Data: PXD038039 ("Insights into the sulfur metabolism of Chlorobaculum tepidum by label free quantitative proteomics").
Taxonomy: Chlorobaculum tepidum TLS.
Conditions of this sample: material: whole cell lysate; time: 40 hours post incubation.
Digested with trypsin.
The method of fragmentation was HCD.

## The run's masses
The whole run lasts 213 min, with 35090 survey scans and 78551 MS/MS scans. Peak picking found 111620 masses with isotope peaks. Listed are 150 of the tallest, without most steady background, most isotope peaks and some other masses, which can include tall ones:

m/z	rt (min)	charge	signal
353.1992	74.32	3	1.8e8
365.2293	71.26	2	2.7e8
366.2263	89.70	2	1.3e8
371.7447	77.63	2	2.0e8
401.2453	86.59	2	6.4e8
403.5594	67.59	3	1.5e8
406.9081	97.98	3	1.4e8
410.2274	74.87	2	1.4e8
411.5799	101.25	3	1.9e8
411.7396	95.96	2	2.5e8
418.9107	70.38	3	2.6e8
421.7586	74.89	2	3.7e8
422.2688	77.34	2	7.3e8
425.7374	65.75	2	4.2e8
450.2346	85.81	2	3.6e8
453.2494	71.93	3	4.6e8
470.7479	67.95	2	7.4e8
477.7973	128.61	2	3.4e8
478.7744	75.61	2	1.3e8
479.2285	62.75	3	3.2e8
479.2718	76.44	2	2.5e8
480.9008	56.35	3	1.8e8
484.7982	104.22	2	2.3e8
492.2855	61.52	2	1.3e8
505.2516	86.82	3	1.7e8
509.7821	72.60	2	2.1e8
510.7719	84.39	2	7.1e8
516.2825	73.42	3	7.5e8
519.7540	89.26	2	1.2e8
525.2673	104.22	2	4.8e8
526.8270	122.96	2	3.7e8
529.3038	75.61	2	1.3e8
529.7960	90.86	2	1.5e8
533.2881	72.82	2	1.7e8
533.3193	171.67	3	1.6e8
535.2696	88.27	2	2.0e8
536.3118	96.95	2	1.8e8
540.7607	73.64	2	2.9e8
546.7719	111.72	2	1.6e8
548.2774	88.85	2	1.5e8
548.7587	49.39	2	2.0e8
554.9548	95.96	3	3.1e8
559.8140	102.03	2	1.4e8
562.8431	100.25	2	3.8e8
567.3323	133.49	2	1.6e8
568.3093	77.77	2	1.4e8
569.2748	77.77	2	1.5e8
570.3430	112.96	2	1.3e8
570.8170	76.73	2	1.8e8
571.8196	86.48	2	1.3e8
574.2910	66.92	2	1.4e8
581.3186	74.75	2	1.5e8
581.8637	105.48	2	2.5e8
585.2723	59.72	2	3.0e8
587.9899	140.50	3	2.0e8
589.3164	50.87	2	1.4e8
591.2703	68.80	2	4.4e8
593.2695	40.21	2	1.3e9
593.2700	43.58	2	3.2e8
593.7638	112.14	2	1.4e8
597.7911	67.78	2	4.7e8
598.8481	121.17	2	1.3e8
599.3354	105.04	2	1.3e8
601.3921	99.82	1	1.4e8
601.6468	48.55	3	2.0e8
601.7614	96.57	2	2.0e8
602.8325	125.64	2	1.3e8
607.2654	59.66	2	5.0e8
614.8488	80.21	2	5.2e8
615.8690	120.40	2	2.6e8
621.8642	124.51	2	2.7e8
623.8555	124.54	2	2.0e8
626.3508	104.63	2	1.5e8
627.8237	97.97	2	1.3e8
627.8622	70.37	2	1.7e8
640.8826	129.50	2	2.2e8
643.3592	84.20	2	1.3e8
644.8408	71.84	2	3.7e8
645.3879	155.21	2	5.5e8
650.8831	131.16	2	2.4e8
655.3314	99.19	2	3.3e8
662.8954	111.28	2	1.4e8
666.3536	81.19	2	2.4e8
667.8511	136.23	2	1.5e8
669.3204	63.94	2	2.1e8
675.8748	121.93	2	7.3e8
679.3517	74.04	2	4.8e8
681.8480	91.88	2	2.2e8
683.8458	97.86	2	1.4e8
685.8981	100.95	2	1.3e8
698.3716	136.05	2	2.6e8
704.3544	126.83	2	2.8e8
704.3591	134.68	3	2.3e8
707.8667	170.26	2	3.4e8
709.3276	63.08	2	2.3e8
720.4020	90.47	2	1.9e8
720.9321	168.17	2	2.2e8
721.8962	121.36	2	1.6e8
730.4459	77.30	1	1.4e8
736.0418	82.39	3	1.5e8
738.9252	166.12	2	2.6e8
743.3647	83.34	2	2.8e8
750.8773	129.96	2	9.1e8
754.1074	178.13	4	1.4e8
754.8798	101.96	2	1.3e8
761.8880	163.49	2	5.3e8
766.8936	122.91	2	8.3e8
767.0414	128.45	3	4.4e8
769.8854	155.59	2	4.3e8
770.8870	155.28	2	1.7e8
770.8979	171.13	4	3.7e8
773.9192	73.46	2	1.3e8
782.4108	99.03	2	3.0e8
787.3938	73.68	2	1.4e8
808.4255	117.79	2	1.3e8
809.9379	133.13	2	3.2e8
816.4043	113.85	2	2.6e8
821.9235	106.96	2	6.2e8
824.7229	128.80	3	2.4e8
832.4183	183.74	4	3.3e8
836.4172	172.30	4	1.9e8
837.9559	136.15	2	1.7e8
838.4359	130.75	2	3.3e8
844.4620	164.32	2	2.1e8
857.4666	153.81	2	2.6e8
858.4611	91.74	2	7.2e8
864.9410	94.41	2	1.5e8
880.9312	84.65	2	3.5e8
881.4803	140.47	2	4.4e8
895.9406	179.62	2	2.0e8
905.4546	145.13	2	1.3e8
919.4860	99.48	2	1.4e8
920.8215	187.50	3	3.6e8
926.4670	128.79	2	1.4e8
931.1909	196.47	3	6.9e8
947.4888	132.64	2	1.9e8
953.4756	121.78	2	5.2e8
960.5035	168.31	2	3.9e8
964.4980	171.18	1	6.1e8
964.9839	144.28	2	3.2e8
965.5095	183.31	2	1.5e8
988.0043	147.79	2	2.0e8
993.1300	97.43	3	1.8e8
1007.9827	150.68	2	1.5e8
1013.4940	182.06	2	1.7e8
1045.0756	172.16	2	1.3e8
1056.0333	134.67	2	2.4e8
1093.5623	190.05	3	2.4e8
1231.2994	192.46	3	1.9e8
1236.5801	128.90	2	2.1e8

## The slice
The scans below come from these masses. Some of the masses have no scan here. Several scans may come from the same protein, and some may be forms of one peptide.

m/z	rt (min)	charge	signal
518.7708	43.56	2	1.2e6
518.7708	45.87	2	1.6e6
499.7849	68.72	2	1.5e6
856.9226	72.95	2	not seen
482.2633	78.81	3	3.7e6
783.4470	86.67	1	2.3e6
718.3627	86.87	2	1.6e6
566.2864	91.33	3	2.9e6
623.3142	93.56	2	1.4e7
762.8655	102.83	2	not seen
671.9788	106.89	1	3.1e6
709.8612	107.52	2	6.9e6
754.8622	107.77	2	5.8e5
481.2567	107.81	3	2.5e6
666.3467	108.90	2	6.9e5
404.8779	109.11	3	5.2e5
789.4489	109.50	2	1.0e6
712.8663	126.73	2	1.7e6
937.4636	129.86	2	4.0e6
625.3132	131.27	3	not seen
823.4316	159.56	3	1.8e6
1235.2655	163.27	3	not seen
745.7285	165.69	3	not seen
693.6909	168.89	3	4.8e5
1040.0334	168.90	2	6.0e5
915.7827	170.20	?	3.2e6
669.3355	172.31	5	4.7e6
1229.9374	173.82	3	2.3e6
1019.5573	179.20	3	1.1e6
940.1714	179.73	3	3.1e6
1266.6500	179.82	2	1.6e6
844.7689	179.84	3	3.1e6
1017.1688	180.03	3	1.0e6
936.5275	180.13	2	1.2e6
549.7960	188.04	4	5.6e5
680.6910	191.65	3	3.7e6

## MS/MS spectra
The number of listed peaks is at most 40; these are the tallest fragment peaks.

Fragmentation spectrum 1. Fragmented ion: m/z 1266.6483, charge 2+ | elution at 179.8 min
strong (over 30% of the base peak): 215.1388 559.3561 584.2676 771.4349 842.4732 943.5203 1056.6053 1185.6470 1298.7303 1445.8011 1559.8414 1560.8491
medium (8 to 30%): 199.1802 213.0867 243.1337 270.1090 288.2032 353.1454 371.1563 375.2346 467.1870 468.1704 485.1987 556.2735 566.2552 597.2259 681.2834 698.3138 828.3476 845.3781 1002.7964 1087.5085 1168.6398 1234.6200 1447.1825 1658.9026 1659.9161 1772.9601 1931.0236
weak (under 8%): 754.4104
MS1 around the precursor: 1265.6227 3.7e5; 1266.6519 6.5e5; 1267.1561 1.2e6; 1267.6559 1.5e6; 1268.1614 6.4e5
Assignment: ELFPDGTNVNFLEITAPDALSIR
Chance of being right: 99%
From: Diaminopimelate epimerase (dapF, Q8KAX9)
Marked peaks: int PD 213.0867 | a2 215.1388 | b2 243.1337 | int PDG 270.1090 | y2 288.2032 | int PDGT 371.1563 | y3 375.2346 | int PDGTN 485.1987 | y5 559.3561 | b5-H2O 584.2676 | y7-NH3 754.4104 | y7 771.4349 | y8 842.4732 | y9 943.5203 | y10 1056.6053 | b10 1087.5085 | y11 1185.6470 | y12 1298.7303 | y13 1445.8011 | y14 1559.8414 | y14 13C 1560.8491 | y15 1658.9026 | y15 13C 1659.9161 | y16 1772.9601 | y18 1931.0236

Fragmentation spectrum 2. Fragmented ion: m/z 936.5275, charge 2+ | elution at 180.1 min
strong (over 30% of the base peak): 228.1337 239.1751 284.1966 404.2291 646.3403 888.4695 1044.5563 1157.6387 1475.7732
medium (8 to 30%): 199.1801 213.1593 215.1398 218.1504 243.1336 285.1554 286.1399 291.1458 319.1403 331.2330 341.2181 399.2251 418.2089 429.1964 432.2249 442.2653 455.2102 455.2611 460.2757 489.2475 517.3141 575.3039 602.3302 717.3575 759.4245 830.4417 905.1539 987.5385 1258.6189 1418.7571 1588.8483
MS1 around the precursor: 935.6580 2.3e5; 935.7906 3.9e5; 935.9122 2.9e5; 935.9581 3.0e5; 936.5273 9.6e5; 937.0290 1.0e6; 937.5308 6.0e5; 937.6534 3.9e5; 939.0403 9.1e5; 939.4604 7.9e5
Assignment: VAIIGGGFIGVELADELAK
Chance of being right: 98%
From: NADH oxidase, putative (CT2078, Q8KAS7)
Marked peaks: int EL-CO 215.1398 | y2 218.1504 | int IGG 228.1337 | int EL 243.1336 | b3 284.1966 | int IGGG 285.1554 | int GVE 286.1399 | int GGGF 319.1403 | y3 331.2330 | int IIGG 341.2181 | int IGVE 399.2251 | int ELAD 429.1964 | y4-H2O 442.2653 | y4 460.2757 | y5 575.3039 | y6 646.3403 | y7 759.4245 | y8 888.4695 | y9 987.5385 | y10 1044.5563 | y11 1157.6387 | y14 1418.7571 | y15 1475.7732 | y16 1588.8483

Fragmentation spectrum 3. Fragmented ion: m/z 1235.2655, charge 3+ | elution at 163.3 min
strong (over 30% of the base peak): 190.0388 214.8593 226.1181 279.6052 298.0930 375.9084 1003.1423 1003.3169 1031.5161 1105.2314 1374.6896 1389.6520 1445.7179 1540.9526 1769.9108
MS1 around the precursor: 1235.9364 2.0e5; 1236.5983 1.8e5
Assignment: YFTAGESHGPALSAIVEGM[Oxidation]PAGVALTESDINDQLAR
Chance of being right: 60%
From: Chorismate synthase (aroC, Q8KCI9), if the peptide is right
Marked peaks: int GPA 226.1181 | y9 1031.5161 | y12 1374.6896 | b14 1389.6520 | y13 1445.7179 | y17 1769.9108

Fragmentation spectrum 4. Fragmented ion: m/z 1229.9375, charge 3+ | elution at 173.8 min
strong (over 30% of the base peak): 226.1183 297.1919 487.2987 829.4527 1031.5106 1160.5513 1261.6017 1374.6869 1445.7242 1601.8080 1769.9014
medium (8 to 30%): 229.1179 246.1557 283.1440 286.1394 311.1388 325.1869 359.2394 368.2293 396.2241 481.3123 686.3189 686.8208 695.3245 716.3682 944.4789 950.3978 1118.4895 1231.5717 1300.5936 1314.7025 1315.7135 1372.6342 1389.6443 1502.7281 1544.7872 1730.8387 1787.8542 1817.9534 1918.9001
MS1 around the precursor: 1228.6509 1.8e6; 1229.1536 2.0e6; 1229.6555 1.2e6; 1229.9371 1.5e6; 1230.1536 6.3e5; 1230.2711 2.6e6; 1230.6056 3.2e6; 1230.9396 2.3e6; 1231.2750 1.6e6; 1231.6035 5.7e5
Assignment: YFTAGESHGPALSAIVEGMPAGVALTESDINDQLAR
Chance of being right: 99%
From: Chorismate synthase (aroC, Q8KCI9)
Marked peaks: int GPA 226.1183 | int VE 229.1179 | y2 246.1557 | a2 283.1440 | int VEG 286.1394 | b2 311.1388 | int PAGV 325.1869 | y3 359.2394 | int PAGVA 396.2241 | y4 487.2987 | b14-H2O++ 686.3189 | b14-H2O++ 13C 686.8208 | b14++ 695.3245 | y6 716.3682 | y7 829.4527 | y8 944.4789 | b9 950.3978 | y9 1031.5106 | b11 1118.4895 | y10 1160.5513 | b12 1231.5717 | y11 1261.6017 | b13-H2O 1300.5936 | y12 1374.6869 | b14 1389.6443 | y13 1445.7242 | b15 1502.7281 | y14 1544.7872 | b16 1601.8080 | b17 1730.8387 | y17 1769.9014 | b18 1787.8542 | b19 1918.9001

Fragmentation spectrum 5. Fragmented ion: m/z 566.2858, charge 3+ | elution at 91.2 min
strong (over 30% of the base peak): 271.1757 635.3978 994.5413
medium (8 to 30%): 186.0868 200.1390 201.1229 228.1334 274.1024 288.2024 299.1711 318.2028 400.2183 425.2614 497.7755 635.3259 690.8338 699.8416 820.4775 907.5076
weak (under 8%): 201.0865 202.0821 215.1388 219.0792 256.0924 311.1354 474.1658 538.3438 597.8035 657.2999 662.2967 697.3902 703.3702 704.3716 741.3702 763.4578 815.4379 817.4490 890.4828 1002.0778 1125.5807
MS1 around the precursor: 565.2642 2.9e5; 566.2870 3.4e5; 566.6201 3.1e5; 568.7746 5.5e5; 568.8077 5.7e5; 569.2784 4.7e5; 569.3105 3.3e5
Assignment: AGGIEGSMSSGQPIHIR
Chance of being right: 99%
From: Chorismate synthase (aroC, Q8KCI9)
Marked peaks: b3 186.0868 | int SM 219.0792 | int GGI 228.1334 | int EGS-H2O 256.0924 | y2-NH3 271.1757 | int EGS 274.1024 | y2 288.2024 | b4 299.1711 | y5++ 318.2028 | y3 425.2614 | y9++ 497.7755 | y4 538.3438 | y11-H2O++ 597.8035 | y12++ 635.3259 | y5 635.3978 | y13-H2O++ 690.8338 | y13++ 699.8416 | y6 763.4578 | y7 820.4775 | y8-NH3 890.4828 | y8 907.5076 | y9 994.5413 | y10 1125.5807

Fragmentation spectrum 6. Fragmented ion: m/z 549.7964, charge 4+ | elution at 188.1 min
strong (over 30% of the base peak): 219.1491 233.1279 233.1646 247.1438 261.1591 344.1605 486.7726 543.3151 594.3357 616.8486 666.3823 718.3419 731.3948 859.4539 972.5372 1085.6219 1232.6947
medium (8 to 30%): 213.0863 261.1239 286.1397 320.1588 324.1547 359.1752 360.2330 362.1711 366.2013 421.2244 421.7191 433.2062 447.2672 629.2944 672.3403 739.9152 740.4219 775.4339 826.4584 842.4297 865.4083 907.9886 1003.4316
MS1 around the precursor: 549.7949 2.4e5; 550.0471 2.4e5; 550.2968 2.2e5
Assignment: VADPYTAFVFILQHFSGKR
Chance of being right: 99%
From: UDP-3-O-acylglucosamine N-acyltransferase (lpxD, Q8KCQ3)
Marked peaks: int DP 213.0863 | int FV-CO 219.1491 | int PY-CO 233.1279 | int FI-CO 233.1646 | int FV 247.1438 | int PY 261.1239 | int FI 261.1591 | b3 286.1397 | int TAF 320.1588 | int PYT-H2O 344.1605 | y3 360.2330 | int PYT 362.1711 | y6++ 366.2013 | y7-H2O++ 421.2244 | y7-NH3++ 421.7191 | int PYTA 433.2062 | y4 447.2672 | y8++ 486.7726 | y9++ 543.3151 | y5 594.3357 | y10++ 616.8486 | b6-H2O 629.2944 | y11++ 666.3823 | b7 718.3419 | y6 731.3948 | y12++ 739.9152 | y12++ 13C 740.4219 | y13++ 775.4339 | y7-NH3 842.4297 | y7 859.4539 | b8 865.4083 | y8 972.5372 | y9 1085.6219 | y10 1232.6947

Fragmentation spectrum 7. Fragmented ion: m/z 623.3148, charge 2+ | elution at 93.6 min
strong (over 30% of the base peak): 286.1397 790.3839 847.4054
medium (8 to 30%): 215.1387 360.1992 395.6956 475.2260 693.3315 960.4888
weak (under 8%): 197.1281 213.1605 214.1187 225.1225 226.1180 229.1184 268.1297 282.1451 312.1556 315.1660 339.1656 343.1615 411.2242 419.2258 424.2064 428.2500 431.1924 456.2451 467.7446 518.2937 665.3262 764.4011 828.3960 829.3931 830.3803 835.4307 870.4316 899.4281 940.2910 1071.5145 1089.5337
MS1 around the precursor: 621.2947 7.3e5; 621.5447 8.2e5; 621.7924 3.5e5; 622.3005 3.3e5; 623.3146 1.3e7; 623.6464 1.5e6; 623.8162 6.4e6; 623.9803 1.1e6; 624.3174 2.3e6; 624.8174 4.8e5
Assignment: GVEIGPAFDNAR
Chance of being right: 99%
From: Chorismate synthase (aroC, Q8KCI9)
Marked peaks: int GPA 226.1180 | int VE 229.1184 | b3-H2O 268.1297 | b3 286.1397 | y3 360.1992 | y7++ 395.6956 | y8++ 424.2064 | a5 428.2500 | int PAFD 431.1924 | b5 456.2451 | y4 475.2260 | y6 693.3315 | y7 790.3839 | y8-H2O 829.3931 | y8-NH3 830.3803 | y8 847.4054 | y9 960.4888 | b11 1071.5145 | y10 1089.5337

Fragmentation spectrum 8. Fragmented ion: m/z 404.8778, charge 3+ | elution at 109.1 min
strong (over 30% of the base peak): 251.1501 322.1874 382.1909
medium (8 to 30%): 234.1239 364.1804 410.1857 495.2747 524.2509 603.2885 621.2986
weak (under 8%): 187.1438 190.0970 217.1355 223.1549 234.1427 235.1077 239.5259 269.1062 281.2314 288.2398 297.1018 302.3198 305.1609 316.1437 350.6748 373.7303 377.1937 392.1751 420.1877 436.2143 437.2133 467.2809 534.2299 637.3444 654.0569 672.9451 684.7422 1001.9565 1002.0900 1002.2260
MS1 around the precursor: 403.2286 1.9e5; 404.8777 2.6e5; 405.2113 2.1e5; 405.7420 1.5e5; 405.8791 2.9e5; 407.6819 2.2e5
Assignment: LHMLPPSDFR
Chance of being right: 99%
From: Diaminopimelate epimerase (dapF, Q8KAX9)
Marked peaks: a2 223.1549 | b2 251.1501 | int HM 269.1062 | y2-NH3 305.1609 | y2 322.1874 | y6-H2O++ 350.6748 | b3-H2O 364.1804 | b3 382.1909 | y3-NH3 420.1877 | y3 437.2133 | a4 467.2809 | b4 495.2747 | y4 524.2509 | y5-H2O 603.2885 | y5 621.2986

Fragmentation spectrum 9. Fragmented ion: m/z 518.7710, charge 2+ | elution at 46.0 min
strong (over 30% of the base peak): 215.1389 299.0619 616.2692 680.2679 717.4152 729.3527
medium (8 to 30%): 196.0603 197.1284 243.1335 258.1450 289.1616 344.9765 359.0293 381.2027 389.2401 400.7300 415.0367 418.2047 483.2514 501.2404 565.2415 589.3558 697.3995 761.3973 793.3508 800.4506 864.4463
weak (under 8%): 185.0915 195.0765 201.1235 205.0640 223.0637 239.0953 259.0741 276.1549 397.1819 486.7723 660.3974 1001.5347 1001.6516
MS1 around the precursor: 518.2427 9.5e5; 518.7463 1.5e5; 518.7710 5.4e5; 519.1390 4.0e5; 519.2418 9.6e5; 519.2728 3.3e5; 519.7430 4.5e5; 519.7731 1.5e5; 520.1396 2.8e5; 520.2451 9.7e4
Assignment: ATM[Oxidation]GATVIEK
Chance of being right: 99%
From: UDP-3-O-acylglucosamine N-acyltransferase (lpxD, Q8KCQ3)
Marked peaks: y2-H2O 258.1450 | y2 276.1549 | y3 389.2401 | y9++ 483.2514 | p-CH4SO++ 486.7723 | y5 589.3558 | y6 660.3974 | y7 717.4152 | b8 761.3973 | y8-CH4SO 800.4506 | y8 864.4463
Probably co-isolated: EIIDM[Oxidation]ENR (2+, m/z 518.24): b2 243.1335 | y2 289.1616 | y3 418.2047 | y4 565.2415 | y5 680.2679 | y6 793.3508

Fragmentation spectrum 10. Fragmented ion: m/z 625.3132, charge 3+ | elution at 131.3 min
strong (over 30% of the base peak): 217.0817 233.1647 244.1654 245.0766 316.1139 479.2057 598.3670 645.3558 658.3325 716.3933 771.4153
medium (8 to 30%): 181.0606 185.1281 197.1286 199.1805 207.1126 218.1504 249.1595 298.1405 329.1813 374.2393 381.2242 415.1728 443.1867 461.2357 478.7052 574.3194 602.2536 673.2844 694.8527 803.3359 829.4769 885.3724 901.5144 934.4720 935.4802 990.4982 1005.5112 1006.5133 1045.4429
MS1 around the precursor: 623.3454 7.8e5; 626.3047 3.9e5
Assignment: M[Oxidation]LDPEAETAAIAAIDQAK
Chance of being right: 90%
From: Chorismate synthase (aroC, Q8KCI9)
Marked peaks: b2-CH4SO 197.1286 | y2 218.1504 | int PEA 298.1405 | y3-NH3 329.1813 | y4 461.2357 | y5 574.3194 | b5 602.2536 | y6 645.3558 | b6 673.2844 | y7 716.3933 | y8 829.4769 | b8-H2O 885.3724 | b10 1045.4429

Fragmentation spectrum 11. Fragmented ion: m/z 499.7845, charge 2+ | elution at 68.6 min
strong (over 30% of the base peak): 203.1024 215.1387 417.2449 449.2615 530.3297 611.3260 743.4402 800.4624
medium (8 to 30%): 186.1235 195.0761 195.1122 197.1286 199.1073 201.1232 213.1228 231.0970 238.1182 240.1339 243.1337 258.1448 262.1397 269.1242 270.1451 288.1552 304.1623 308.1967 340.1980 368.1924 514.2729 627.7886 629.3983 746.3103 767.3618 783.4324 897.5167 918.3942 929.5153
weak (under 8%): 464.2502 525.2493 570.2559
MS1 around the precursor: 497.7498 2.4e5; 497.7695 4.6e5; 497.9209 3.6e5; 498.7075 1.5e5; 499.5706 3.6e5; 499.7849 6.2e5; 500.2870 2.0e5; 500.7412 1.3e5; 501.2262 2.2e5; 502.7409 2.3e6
Assignment: TPGNVIIER
Chance of being right: 99%
From: Fibronectin-binding protein, putative (CT0745, Q8KEE4)
Marked peaks: b2 199.1073 | int IE-CO 215.1387 | b3-H2O 238.1182 | int IE 243.1337 | int PGN 269.1242 | y2 304.1623 | int PGNV 368.1924 | y3 417.2449 | y8++ 449.2615 | y4 530.3297 | y5 629.3983 | y6 743.4402 | y7-NH3 783.4324 | y7 800.4624 | y8 897.5167

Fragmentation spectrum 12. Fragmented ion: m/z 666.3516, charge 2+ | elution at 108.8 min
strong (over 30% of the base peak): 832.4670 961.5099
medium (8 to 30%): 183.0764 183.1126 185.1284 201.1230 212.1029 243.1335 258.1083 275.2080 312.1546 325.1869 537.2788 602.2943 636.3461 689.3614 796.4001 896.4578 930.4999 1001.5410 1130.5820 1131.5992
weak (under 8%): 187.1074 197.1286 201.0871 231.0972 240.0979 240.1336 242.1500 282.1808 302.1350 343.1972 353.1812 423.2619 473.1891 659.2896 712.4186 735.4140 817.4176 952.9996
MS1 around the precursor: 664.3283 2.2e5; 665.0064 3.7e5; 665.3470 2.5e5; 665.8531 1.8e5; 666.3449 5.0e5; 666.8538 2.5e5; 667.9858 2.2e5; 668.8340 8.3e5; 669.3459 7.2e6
Assignment: EAGIEPVVSQFR
Chance of being right: 99%
From: Esterase/lipase, putative (CT2087, Q8KAR8)
Marked peaks: b2-H2O 183.0764 | int VS 187.1074 | int PV 197.1286 | b2 201.0871 | b3-H2O 240.0979 | int AGI 242.1500 | int IE 243.1335 | b3 258.1083 | b4-H2O 353.1812 | y4 537.2788 | y5 636.3461 | y6 735.4140 | y7 832.4670 | y8 961.5099

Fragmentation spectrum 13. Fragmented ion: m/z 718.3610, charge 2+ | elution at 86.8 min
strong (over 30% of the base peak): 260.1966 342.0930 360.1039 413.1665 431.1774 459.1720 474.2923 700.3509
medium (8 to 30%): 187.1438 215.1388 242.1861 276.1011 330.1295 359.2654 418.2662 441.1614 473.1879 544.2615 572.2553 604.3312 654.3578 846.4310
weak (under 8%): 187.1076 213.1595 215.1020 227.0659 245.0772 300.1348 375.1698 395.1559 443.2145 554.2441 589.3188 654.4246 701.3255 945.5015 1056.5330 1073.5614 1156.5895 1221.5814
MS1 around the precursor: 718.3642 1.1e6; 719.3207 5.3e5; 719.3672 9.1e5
Assignment: unknown
Several fragments fit a peptide of similar m/z: TLM[Oxidation]QVNQADSALK (2+, m/z 717.86): b2 215.1388 | y2 260.1966 | y4 418.2662 | y6 604.3312 | y8 846.4310 | y9 945.5015 | y10 1073.5614

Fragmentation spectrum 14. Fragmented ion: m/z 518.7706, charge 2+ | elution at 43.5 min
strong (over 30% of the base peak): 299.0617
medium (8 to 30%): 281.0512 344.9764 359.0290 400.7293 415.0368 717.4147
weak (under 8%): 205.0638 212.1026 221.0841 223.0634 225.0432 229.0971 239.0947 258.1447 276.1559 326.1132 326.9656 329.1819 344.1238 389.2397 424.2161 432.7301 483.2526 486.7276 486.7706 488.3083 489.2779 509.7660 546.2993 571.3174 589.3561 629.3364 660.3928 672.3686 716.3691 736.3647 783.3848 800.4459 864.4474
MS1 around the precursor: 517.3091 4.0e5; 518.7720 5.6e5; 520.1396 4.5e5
Same precursor as scan 9, but 2 min earlier. Recurring here: that scan's y2, y3, y5, y6, y7, y8 and y9++.
Assignment: ATM[Oxidation]GATVIEK
Chance of being right: 99%
From: UDP-3-O-acylglucosamine N-acyltransferase (lpxD, Q8KCQ3)
Marked peaks: y2-H2O 258.1447 | y2 276.1559 | int GATV 329.1819 | y3 389.2397 | y8-CH4SO++ 400.7293 | y8-NH3++ 424.2161 | y8++ 432.7301 | y9++ 483.2526 | p-CH4SO++ 486.7706 | y4 488.3083 | p-H2O++ 509.7660 | y5 589.3561 | y6 660.3928 | y7 717.4147 | y8 864.4474

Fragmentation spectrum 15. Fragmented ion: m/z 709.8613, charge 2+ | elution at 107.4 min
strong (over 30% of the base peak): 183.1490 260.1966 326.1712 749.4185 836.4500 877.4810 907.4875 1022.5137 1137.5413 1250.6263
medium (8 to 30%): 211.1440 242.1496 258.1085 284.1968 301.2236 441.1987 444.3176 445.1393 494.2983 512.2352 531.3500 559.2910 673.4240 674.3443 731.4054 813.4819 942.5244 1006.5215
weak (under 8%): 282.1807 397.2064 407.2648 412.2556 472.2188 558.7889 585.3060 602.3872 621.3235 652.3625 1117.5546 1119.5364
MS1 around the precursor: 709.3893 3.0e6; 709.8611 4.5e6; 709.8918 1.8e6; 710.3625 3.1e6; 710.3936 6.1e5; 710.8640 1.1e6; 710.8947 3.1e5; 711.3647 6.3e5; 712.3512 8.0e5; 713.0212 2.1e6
Assignment: APLDDASPGTSFLK
Chance of being right: 99%
From: UDP-3-O-acylglucosamine N-acyltransferase (lpxD, Q8KCQ3)
Marked peaks: int PL-CO 183.1490 | int PL 211.1440 | y2 260.1966 | b3 282.1807 | int PLD 326.1712 | b4 397.2064 | y3 407.2648 | int PLDD 441.1987 | y4 494.2983 | b5 512.2352 | y6 652.3625 | y13++ 674.3443 | y7-H2O 731.4054 | y7 749.4185 | y8 836.4500 | y9 907.4875 | y10 1022.5137 | y11-H2O 1119.5364 | y11 1137.5413 | y12 1250.6263
Probably co-isolated: LGLQEGM[Oxidation]AASAIIK (2+, m/z 709.39): b3 284.1968 | b4 412.2556 | y4 444.3176 | y5 531.3500 | y6 602.3872 | y7 673.4240 | y9 877.4810 | y10 1006.5215

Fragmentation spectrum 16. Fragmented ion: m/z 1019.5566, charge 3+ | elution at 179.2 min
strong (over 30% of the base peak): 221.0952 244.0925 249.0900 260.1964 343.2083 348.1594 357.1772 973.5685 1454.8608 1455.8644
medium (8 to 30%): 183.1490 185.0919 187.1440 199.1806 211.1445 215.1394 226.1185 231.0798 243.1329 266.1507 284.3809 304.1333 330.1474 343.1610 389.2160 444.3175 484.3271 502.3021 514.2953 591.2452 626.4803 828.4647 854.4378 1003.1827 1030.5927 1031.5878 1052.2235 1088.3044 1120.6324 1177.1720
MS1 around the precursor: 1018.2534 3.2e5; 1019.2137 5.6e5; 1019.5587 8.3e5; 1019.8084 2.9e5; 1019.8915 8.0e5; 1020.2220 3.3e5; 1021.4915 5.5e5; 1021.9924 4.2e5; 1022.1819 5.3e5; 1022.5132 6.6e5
Assignment: M[Oxidation]TVNELLTLQFGTHPLLTGPPTAYALIK with an M+1 precursor
Chance of being right: 80%
Next best: M[Oxidation]TVNELLTLQ[Deamidated]FGTHPLLTGPPTAYALIK, 5%
From: NADH oxidase, putative (CT2078, Q8KAS7)
Marked peaks for the first candidate: int PL-CO 183.1490 | b2-CH4SO 185.0919 | y3++ 187.1440 | int PL 211.1445 | int LT 215.1394 | a2 221.0952 | b2-H2O 231.0798 | int EL 243.1329 | int NE 244.0925 | b2 249.0900 | y2 260.1964 | b3-H2O 330.1474 | int VNE 343.1610 | b3 348.1594 | int NEL 357.1772 | int LQF 389.2160 | y4 444.3175 | b5 591.2452 | y9 973.5685 | y10 1030.5927 | y10 13C 1031.5878 | y14 1454.8608 | y14 13C 1455.8644

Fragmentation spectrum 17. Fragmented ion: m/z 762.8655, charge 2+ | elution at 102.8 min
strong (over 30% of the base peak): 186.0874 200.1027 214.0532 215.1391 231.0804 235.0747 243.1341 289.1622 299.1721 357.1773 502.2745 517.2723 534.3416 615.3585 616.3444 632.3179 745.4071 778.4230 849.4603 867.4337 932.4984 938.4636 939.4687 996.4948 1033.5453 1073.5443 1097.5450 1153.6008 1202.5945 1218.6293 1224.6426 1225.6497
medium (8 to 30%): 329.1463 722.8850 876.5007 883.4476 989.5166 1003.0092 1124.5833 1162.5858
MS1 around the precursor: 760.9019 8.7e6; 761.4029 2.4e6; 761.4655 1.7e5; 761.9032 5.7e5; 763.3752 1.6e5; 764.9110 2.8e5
Assignment: M[Oxidation]SGAGNDFIVIDNR
Chance of being right: 80%
From: Diaminopimelate epimerase (dapF, Q8KAX9), if the peptide is right
Marked peaks: b2 235.0747 | y2 289.1622 | y4 517.2723 | y5 616.3444 | y7 876.5007 | y10 1162.5858

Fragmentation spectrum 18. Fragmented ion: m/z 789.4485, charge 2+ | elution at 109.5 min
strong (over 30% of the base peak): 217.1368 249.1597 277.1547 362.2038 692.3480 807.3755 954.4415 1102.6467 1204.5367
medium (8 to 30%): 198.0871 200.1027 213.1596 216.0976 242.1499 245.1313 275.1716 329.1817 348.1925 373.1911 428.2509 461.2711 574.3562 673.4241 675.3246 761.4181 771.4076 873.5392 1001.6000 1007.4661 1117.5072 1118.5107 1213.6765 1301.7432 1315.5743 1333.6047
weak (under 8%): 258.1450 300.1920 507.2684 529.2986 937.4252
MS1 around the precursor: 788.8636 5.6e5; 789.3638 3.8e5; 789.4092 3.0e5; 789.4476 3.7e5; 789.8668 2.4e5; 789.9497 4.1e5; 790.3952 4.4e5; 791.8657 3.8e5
Assignment: YIAQTGASLVIVSQK
Chance of being right: 99%
From: UDP-3-O-acylglucosamine N-acyltransferase (lpxD, Q8KCQ3)
Marked peaks: int GAS-H2O 198.0871 | int GAS 216.0976 | a2 249.1597 | y2-NH3 258.1450 | y2 275.1716 | b2 277.1547 | int SLV 300.1920 | int GASL 329.1817 | b3 348.1925 | y3 362.2038 | int IVSQ 428.2509 | y4 461.2711 | y5 574.3562 | y6 673.4241 | y8 873.5392 | y10 1001.6000 | y11 1102.6467 | y12-NH3 1213.6765 | y13 1301.7432

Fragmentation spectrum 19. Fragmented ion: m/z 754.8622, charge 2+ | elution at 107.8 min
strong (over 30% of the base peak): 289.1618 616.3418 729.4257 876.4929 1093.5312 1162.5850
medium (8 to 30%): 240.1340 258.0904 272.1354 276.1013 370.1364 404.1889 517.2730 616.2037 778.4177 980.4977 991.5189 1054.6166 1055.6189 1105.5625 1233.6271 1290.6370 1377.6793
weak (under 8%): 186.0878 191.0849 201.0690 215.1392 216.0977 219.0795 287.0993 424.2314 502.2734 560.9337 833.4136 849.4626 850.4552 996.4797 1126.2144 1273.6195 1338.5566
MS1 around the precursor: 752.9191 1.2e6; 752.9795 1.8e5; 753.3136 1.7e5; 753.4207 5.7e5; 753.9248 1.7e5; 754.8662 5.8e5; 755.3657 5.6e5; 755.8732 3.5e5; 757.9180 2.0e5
Assignment: MSGAGNDFIVIDNR
Chance of being right: 99%
From: Diaminopimelate epimerase (dapF, Q8KAX9)
Marked peaks: int GAG 186.0878 | a2 191.0849 | b2-H2O 201.0690 | int SGA 216.0977 | b2 219.0795 | b3-H2O 258.0904 | y2-NH3 272.1354 | b3 276.1013 | int GND 287.0993 | y2 289.1618 | y3 404.1889 | y4 517.2730 | b7-NH3 616.2037 | y5 616.3418 | y6 729.4257 | y7 876.4929 | y8 991.5189 | y9 1105.5625 | y10 1162.5850 | y11 1233.6271 | y12-NH3 1273.6195 | y12 1290.6370 | y13 1377.6793

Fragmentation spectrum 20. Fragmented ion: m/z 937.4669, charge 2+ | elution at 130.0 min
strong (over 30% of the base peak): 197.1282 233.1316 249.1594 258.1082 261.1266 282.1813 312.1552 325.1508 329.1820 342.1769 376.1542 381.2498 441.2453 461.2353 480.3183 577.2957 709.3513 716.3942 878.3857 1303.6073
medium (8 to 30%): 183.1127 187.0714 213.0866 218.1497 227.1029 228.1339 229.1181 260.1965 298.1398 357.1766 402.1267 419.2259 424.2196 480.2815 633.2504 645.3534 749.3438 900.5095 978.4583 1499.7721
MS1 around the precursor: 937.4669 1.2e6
Same neutral mass as scan 10, in a different charge state. Recurring here: scan 10's y2, y4, y6 and y7.
Assignment: M[Oxidation]LDPEAETAAIAAIDQAK
Chance of being right: 90%
From: Chorismate synthase (aroC, Q8KCI9)
Marked peaks: b2-CH4SO 197.1282 | y2 218.1497 | a2 233.1316 | b2 261.1266 | int PEA 298.1398 | b3-CH4SO 312.1552 | y3-NH3 329.1820 | int IDQ 357.1766 | b3 376.1542 | y4 461.2353 | y6 645.3534 | y7 716.3942 | y9 900.5095

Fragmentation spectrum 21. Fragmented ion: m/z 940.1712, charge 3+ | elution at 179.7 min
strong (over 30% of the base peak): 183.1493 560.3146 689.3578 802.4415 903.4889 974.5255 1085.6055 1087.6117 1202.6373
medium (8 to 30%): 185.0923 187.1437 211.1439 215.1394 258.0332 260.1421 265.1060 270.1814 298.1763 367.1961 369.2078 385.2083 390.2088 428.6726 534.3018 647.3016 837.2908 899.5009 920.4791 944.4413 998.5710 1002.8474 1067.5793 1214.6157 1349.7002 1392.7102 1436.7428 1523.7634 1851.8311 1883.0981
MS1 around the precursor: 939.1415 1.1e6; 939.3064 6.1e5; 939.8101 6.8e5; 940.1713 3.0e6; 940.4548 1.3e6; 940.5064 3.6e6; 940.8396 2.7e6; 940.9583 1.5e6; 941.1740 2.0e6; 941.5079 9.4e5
Assignment: AAMKPISSLVSPLSSFDLATLEAVQSR
Chance of being right: 99%
From: Chorismate synthase (aroC, Q8KCI9)
Marked peaks: int PI-CO 183.1493 | int SP 185.0923 | int TL-CO 187.1437 | int PI 211.1439 | int TL 215.1394 | int MK 260.1421 | int PIS 298.1763 | int PISS 385.2083 | y3 390.2088 | b11-H2O++ 534.3018 | y5 560.3146 | int PLSSFD 647.3016 | y6 689.3578 | y7 802.4415 | b9 899.5009 | y8 903.4889 | y9 974.5255 | b10 998.5710 | b11 1085.6055 | y10 1087.6117 | y11 1202.6373 | y12 1349.7002 | y13 1436.7428 | y14 1523.7634

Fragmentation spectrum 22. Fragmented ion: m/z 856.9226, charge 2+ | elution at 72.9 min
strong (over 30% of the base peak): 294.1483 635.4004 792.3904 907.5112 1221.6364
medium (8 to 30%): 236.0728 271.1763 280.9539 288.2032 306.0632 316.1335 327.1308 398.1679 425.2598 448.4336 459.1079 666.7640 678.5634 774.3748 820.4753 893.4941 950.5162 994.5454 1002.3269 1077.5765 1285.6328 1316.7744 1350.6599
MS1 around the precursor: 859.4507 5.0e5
Compared with scan 5, the neutral mass is about 16.00 Da heavier. The peaks in common include scan 5's y2, y3, y5, y7, y8 and y9.
Assignment: AGGIEGSM[Oxidation]SSGQPIHIR
Chance of being right: 90%
From: Chorismate synthase (aroC, Q8KCI9)
Marked peaks: y2-NH3 271.1763 | y2 288.2032 | y3 425.2598 | y5 635.4004 | y7 820.4753 | y8 907.5112 | y9 994.5454 | y10-CH4SO 1077.5765 | y12-CH4SO 1221.6364 | y12 1285.6328

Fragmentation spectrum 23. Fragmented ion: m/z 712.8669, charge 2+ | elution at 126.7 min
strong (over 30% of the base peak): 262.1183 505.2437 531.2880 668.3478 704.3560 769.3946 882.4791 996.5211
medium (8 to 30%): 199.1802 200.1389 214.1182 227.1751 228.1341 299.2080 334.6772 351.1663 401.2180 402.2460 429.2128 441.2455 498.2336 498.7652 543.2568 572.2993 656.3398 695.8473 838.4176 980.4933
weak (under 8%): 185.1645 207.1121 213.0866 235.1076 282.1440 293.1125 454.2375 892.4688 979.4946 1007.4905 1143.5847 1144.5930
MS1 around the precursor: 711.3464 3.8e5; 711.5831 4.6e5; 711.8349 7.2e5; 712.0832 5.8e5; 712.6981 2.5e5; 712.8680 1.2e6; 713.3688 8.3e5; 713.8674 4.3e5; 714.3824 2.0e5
Assignment: [Gln->pyro-Glu]-QGLFNLTHEQVR
Chance of being right: 99%
From: Diaminopimelate epimerase (dapF, Q8KAX9)
Marked peaks: int NL-CO 200.1389 | int NL 228.1341 | int FN 262.1183 | b3 282.1440 | a4 401.2180 | y3 402.2460 | b4 429.2128 | y8++ 498.7652 | y4 531.2880 | b5 543.2568 | y9++ 572.2993 | b6 656.3398 | y5 668.3478 | p-NH3++ 704.3560 | y6 769.3946 | y7 882.4791 | y8-NH3 979.4946 | y8 996.5211 | y9 1143.5847 | y9 13C 1144.5930

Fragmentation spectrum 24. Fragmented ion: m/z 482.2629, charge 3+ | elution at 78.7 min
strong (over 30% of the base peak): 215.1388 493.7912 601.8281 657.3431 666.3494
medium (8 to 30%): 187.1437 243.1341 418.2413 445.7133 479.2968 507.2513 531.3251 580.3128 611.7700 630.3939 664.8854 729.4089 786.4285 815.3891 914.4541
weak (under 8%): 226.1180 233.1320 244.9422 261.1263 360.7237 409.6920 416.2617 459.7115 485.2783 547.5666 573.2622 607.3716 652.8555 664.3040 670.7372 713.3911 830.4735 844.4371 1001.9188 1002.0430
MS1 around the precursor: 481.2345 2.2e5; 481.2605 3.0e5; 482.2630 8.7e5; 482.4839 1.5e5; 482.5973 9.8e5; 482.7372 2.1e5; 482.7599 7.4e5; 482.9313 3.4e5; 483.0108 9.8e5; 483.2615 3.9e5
Assignment: IETDRAEVLSGVR
Chance of being right: 99%
From: Chorismate synthase (aroC, Q8KCI9)
Marked peaks: a2 215.1388 | b2 243.1341 | y4 418.2413 | y9-NH3++ 485.2783 | y9++ 493.7912 | y5 531.3251 | y11++ 601.8281 | y6 630.3939 | y12-H2O++ 657.3431 | y12++ 666.3494 | b7 815.3891 | y8 830.4735 | b8 914.4541

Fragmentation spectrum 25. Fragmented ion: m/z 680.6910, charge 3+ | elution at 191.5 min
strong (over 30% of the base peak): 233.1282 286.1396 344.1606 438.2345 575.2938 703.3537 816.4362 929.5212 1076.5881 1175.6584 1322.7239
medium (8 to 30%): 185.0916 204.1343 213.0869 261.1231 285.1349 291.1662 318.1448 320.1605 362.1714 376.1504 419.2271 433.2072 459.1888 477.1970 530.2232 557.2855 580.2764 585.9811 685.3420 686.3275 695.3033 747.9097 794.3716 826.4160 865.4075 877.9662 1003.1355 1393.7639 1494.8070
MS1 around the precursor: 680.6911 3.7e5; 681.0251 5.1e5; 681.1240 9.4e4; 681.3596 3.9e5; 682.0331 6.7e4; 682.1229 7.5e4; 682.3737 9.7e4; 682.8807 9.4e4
Compared with scan 6, this peptide measures about 156.11 Da lighter. The peaks in common include that scan's b3 and b8. Moved by the same mass: scan 6's y3 to 204.1343 (y2 here), y4 to 291.1662 (y3 here), y5 to 438.2345 (y4 here), y6 to 575.2938 (y5 here), y7 to 703.3537 (y6 here).
Assignment: VADPYTAFVFILQHFSGK
Chance of being right: 99%
From: UDP-3-O-acylglucosamine N-acyltransferase (lpxD, Q8KCQ3)
Marked peaks: int DP-CO 185.0916 | y2 204.1343 | int DP 213.0869 | int PY-CO 233.1282 | int PY 261.1231 | int HF 285.1349 | b3 286.1396 | y3 291.1662 | int TAF 320.1605 | int PYT-H2O 344.1606 | int PYT 362.1714 | int DPY 376.1504 | int TAFV 419.2271 | int PYTA 433.2072 | y4 438.2345 | int DPYT 477.1970 | y5-H2O 557.2855 | y5 575.2938 | int PYTAF 580.2764 | y6-H2O 685.3420 | y6-NH3 686.3275 | y6 703.3537 | y13++ 747.9097 | y7 816.4362 | b8 865.4075 | y15++ 877.9662 | y8 929.5212 | y9 1076.5881 | y10 1175.6584 | y11 1322.7239 | y12 1393.7639 | y13 1494.8070

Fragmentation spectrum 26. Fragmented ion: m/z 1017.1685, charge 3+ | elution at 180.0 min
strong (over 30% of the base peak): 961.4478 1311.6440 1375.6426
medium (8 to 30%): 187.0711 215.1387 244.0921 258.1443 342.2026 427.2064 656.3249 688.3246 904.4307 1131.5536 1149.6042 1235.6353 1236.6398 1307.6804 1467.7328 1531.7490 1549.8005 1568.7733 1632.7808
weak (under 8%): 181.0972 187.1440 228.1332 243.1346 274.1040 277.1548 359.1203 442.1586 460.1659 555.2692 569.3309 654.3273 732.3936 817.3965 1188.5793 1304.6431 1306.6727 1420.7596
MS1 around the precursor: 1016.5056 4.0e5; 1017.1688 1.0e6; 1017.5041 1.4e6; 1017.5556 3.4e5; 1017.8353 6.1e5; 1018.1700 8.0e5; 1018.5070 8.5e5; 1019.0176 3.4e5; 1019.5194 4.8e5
Assignment: ADGDTLGGIVELYITGVPM[Oxidation]GLGSYVQHDR
Chance of being right: 99%
From: Chorismate synthase (aroC, Q8KCI9)
Marked peaks: b2 187.0711 | int TL-CO 187.1440 | int TL 215.1387 | int VQ 228.1332 | int EL 243.1346 | b3 244.0921 | int TGV 258.1443 | int GDT 274.1040 | int LY 277.1548 | int IVE 342.2026 | b4 359.1203 | y3 427.2064 | b5-H2O 442.1586 | b5 460.1659 | y4 555.2692 | y5 654.3273 | y12-CH4SO++ 656.3249 | y12++ 688.3246 | y6 817.3965 | y7 904.4307 | y8 961.4478 | y10 1131.5536 | b13 1304.6431 | y12-CH4SO 1311.6440 | y12 1375.6426 | y14-CH4SO 1467.7328 | y14 1531.7490 | y15-CH4SO 1568.7733 | y15 1632.7808

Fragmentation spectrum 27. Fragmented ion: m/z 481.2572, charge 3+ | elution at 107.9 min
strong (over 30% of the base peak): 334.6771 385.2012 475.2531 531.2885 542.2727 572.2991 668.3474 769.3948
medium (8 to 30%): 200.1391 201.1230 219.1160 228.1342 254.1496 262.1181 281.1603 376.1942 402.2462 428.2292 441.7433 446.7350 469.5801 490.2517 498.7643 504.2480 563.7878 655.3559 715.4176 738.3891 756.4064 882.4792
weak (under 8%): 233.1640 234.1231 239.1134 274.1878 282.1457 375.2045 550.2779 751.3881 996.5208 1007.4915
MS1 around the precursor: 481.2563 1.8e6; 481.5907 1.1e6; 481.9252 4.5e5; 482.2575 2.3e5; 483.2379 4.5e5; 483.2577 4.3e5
Compared with scan 23, the neutral mass is about 17.03 Da heavier. Recurring here: that scan's y3, y4, y5, y6, y7, y8, y8++ and y9++.
Assignment: QGLFNLTHEQVR
Chance of being right: 99%
From: Diaminopimelate epimerase (dapF, Q8KAX9)
Marked peaks: int NL-CO 200.1391 | int NL 228.1342 | int FN-CO 234.1231 | int TH 239.1134 | int FN 262.1181 | y2 274.1878 | b3-H2O 281.1603 | b3-NH3 282.1457 | y5++ 334.6771 | int LFN 375.2045 | y6-H2O++ 376.1942 | y6++ 385.2012 | y3 402.2462 | b4-H2O 428.2292 | y7++ 441.7433 | p-H2O+++ 475.2531 | y8-NH3++ 490.2517 | y8++ 498.7643 | y4 531.2885 | b5-H2O 542.2727 | y9-NH3++ 563.7878 | y9++ 572.2991 | b6-H2O 655.3559 | y5 668.3474 | y6-H2O 751.3881 | b7-H2O 756.4064 | y6 769.3948 | y7 882.4792 | y8 996.5208

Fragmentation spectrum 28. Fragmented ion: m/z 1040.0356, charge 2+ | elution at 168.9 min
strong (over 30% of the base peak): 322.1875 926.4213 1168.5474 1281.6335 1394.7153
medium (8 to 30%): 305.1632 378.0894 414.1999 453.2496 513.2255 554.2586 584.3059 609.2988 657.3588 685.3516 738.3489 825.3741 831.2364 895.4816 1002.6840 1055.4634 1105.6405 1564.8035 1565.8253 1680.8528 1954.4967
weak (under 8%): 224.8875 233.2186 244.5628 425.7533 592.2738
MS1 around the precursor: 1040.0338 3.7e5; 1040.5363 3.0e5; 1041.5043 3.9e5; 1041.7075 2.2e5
Assignment: TGIGADGLILLETSETADFR
Chance of being right: 99%
From: Diaminopimelate epimerase (dapF, Q8KAX9)
Marked peaks: y2-NH3 305.1632 | y2 322.1875 | b7-H2O 554.2586 | y5-NH3 592.2738 | y5 609.2988 | a8 657.3588 | b8 685.3516 | y6 738.3489 | y7 825.3741 | y8 926.4213 | y9 1055.4634 | y10 1168.5474 | y11 1281.6335 | y12 1394.7153

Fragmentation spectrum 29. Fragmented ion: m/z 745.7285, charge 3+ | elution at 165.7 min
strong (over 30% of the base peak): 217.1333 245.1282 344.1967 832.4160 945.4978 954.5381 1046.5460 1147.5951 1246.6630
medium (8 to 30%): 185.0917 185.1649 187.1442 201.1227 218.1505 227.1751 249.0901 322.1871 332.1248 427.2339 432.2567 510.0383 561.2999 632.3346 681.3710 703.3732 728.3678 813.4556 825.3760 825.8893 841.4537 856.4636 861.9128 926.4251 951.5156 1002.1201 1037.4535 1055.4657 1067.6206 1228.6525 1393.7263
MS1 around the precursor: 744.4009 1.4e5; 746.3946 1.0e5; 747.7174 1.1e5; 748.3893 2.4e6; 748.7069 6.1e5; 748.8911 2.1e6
Against scan 28, the neutral mass is about 156.11 Da heavier. The peaks in common include scan 28's y2, y7, y8 and y9. Shifted by that mass: that scan's b8 to 841.4537 (b9 here).
Assignment: RTGIGADGLILLETSETADFR
Chance of being right: 90%
From: Diaminopimelate epimerase (dapF, Q8KAX9)
Marked peaks: y2 322.1871 | b8 728.3678 | a9 813.4556 | y7 825.3760 | b9 841.4537 | y8 926.4251 | b10 954.5381 | y9-H2O 1037.4535 | y9 1055.4657 | b11 1067.6206

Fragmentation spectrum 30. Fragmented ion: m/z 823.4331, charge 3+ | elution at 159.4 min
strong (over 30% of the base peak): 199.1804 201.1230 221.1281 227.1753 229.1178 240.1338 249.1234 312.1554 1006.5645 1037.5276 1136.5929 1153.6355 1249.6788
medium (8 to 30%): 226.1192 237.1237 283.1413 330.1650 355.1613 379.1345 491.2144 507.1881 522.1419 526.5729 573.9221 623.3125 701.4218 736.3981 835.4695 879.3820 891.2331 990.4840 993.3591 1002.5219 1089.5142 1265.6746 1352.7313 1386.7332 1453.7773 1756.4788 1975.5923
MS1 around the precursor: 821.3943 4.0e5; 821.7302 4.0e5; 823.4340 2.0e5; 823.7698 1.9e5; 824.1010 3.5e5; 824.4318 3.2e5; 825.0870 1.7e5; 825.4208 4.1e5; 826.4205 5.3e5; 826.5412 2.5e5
Assignment: DLTFADPAALTAQFPAHAQIIEK
Chance of being right: 90%
From: DUF985 domain-containing protein (CT0370, Q8KFF7)
Marked peaks: a2 201.1230 | b2 229.1178 | int PAA 240.1338 | b3-H2O 312.1554 | b3 330.1650 | int ADPA 355.1613 | y6 701.4218 | y9 1006.5645 | y10 1153.6355 | y12 1352.7313 | y13 1453.7773
Probably co-isolated: LIYTGM[Oxidation]EEEHIVSDVIYGVER (3+, m/z 823.40): b2 227.1753 | y5 623.3125 | y6 736.3981 | y7 835.4695 | y9 1037.5276 | y10 1136.5929 | y11 1249.6788 | y12 1386.7332

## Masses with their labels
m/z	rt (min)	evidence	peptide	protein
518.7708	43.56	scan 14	ATM[Oxidation]GATVIEK	lpxD
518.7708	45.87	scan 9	ATM[Oxidation]GATVIEK	lpxD
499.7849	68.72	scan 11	TPGNVIIER	Fibronectin-binding protein, putative (Q8KEE4)
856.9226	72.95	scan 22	AGGIEGSM[Oxidation]SSGQPIHIR	aroC
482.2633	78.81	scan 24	IETDRAEVLSGVR	aroC
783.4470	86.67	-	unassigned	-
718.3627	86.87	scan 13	unassigned	-
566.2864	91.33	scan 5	AGGIEGSMSSGQPIHIR	aroC
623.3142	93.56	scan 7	GVEIGPAFDNAR	aroC
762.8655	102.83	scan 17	M[Oxidation]SGAGNDFIVIDNR (uncertain)	dapF, if the peptide is right
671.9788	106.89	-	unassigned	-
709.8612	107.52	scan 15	APLDDASPGTSFLK	lpxD
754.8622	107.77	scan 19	MSGAGNDFIVIDNR	dapF
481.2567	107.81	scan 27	QGLFNLTHEQVR	dapF
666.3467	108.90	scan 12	EAGIEPVVSQFR	Esterase/lipase, putative (Q8KAR8)
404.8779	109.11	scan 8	LHMLPPSDFR	dapF
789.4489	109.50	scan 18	YIAQTGASLVIVSQK	lpxD
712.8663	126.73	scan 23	[Gln->pyro-Glu]-QGLFNLTHEQVR	dapF
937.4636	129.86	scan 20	M[Oxidation]LDPEAETAAIAAIDQAK	aroC
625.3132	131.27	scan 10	M[Oxidation]LDPEAETAAIAAIDQAK	aroC
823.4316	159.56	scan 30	DLTFADPAALTAQFPAHAQIIEK	DUF985 domain-containing protein (Q8KFF7)
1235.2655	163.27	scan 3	YFTAGESHGPALSAIVEGM[Oxidation]PAGVALTESDINDQLAR (uncertain)	aroC, if the peptide is right
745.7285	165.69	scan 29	RTGIGADGLILLETSETADFR	dapF
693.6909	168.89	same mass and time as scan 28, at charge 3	TGIGADGLILLETSETADFR	dapF
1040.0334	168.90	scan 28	TGIGADGLILLETSETADFR	dapF
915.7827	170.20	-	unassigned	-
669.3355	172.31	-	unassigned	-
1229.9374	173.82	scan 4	YFTAGESHGPALSAIVEGMPAGVALTESDINDQLAR	aroC
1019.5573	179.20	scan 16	M[Oxidation]TVNELLTLQFGTHPLLTGPPTAYALIK with an M+1 precursor (uncertain)	NADH oxidase, putative (Q8KAS7)
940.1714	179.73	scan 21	AAMKPISSLVSPLSSFDLATLEAVQSR	aroC
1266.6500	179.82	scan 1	ELFPDGTNVNFLEITAPDALSIR	dapF
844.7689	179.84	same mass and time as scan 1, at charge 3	ELFPDGTNVNFLEITAPDALSIR	dapF
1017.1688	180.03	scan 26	ADGDTLGGIVELYITGVPM[Oxidation]GLGSYVQHDR	aroC
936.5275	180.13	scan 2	VAIIGGGFIGVELADELAK	NADH oxidase, putative (Q8KAS7)
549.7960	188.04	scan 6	VADPYTAFVFILQHFSGKR	lpxD
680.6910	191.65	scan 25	VADPYTAFVFILQHFSGK	lpxD

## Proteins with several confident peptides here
- Scans 1, 8, 19, 23, 27, 28 and 29: 6 peptides of Diaminopimelate epimerase (dapF, Q8KAX9). These scans cover residues 1-26, 32-52, 110-119 and 163-185 of its 257 residues. Scan 17 may belong here too.
- Scans 2 and 16: 2 peptides of NADH oxidase, putative (CT2078, Q8KAS7). These scans cover residues 147-165 and 412-439 of its 452 residues.
- Scans 4, 5, 7, 10, 20, 21, 22, 24 and 26: 7 peptides of Chorismate synthase (aroC, Q8KCI9). These scans cover residues 4-39, 52-64, 197-243, 261-272 and 297-340 of its 397 residues. Scan 3 may belong here too.
- Scans 6, 9, 14, 15, 18 and 25: 5 peptides of UDP-3-O-acylglucosamine N-acyltransferase (lpxD, Q8KCQ3). These scans cover residues 52-99 and 225-234 of its 353 residues.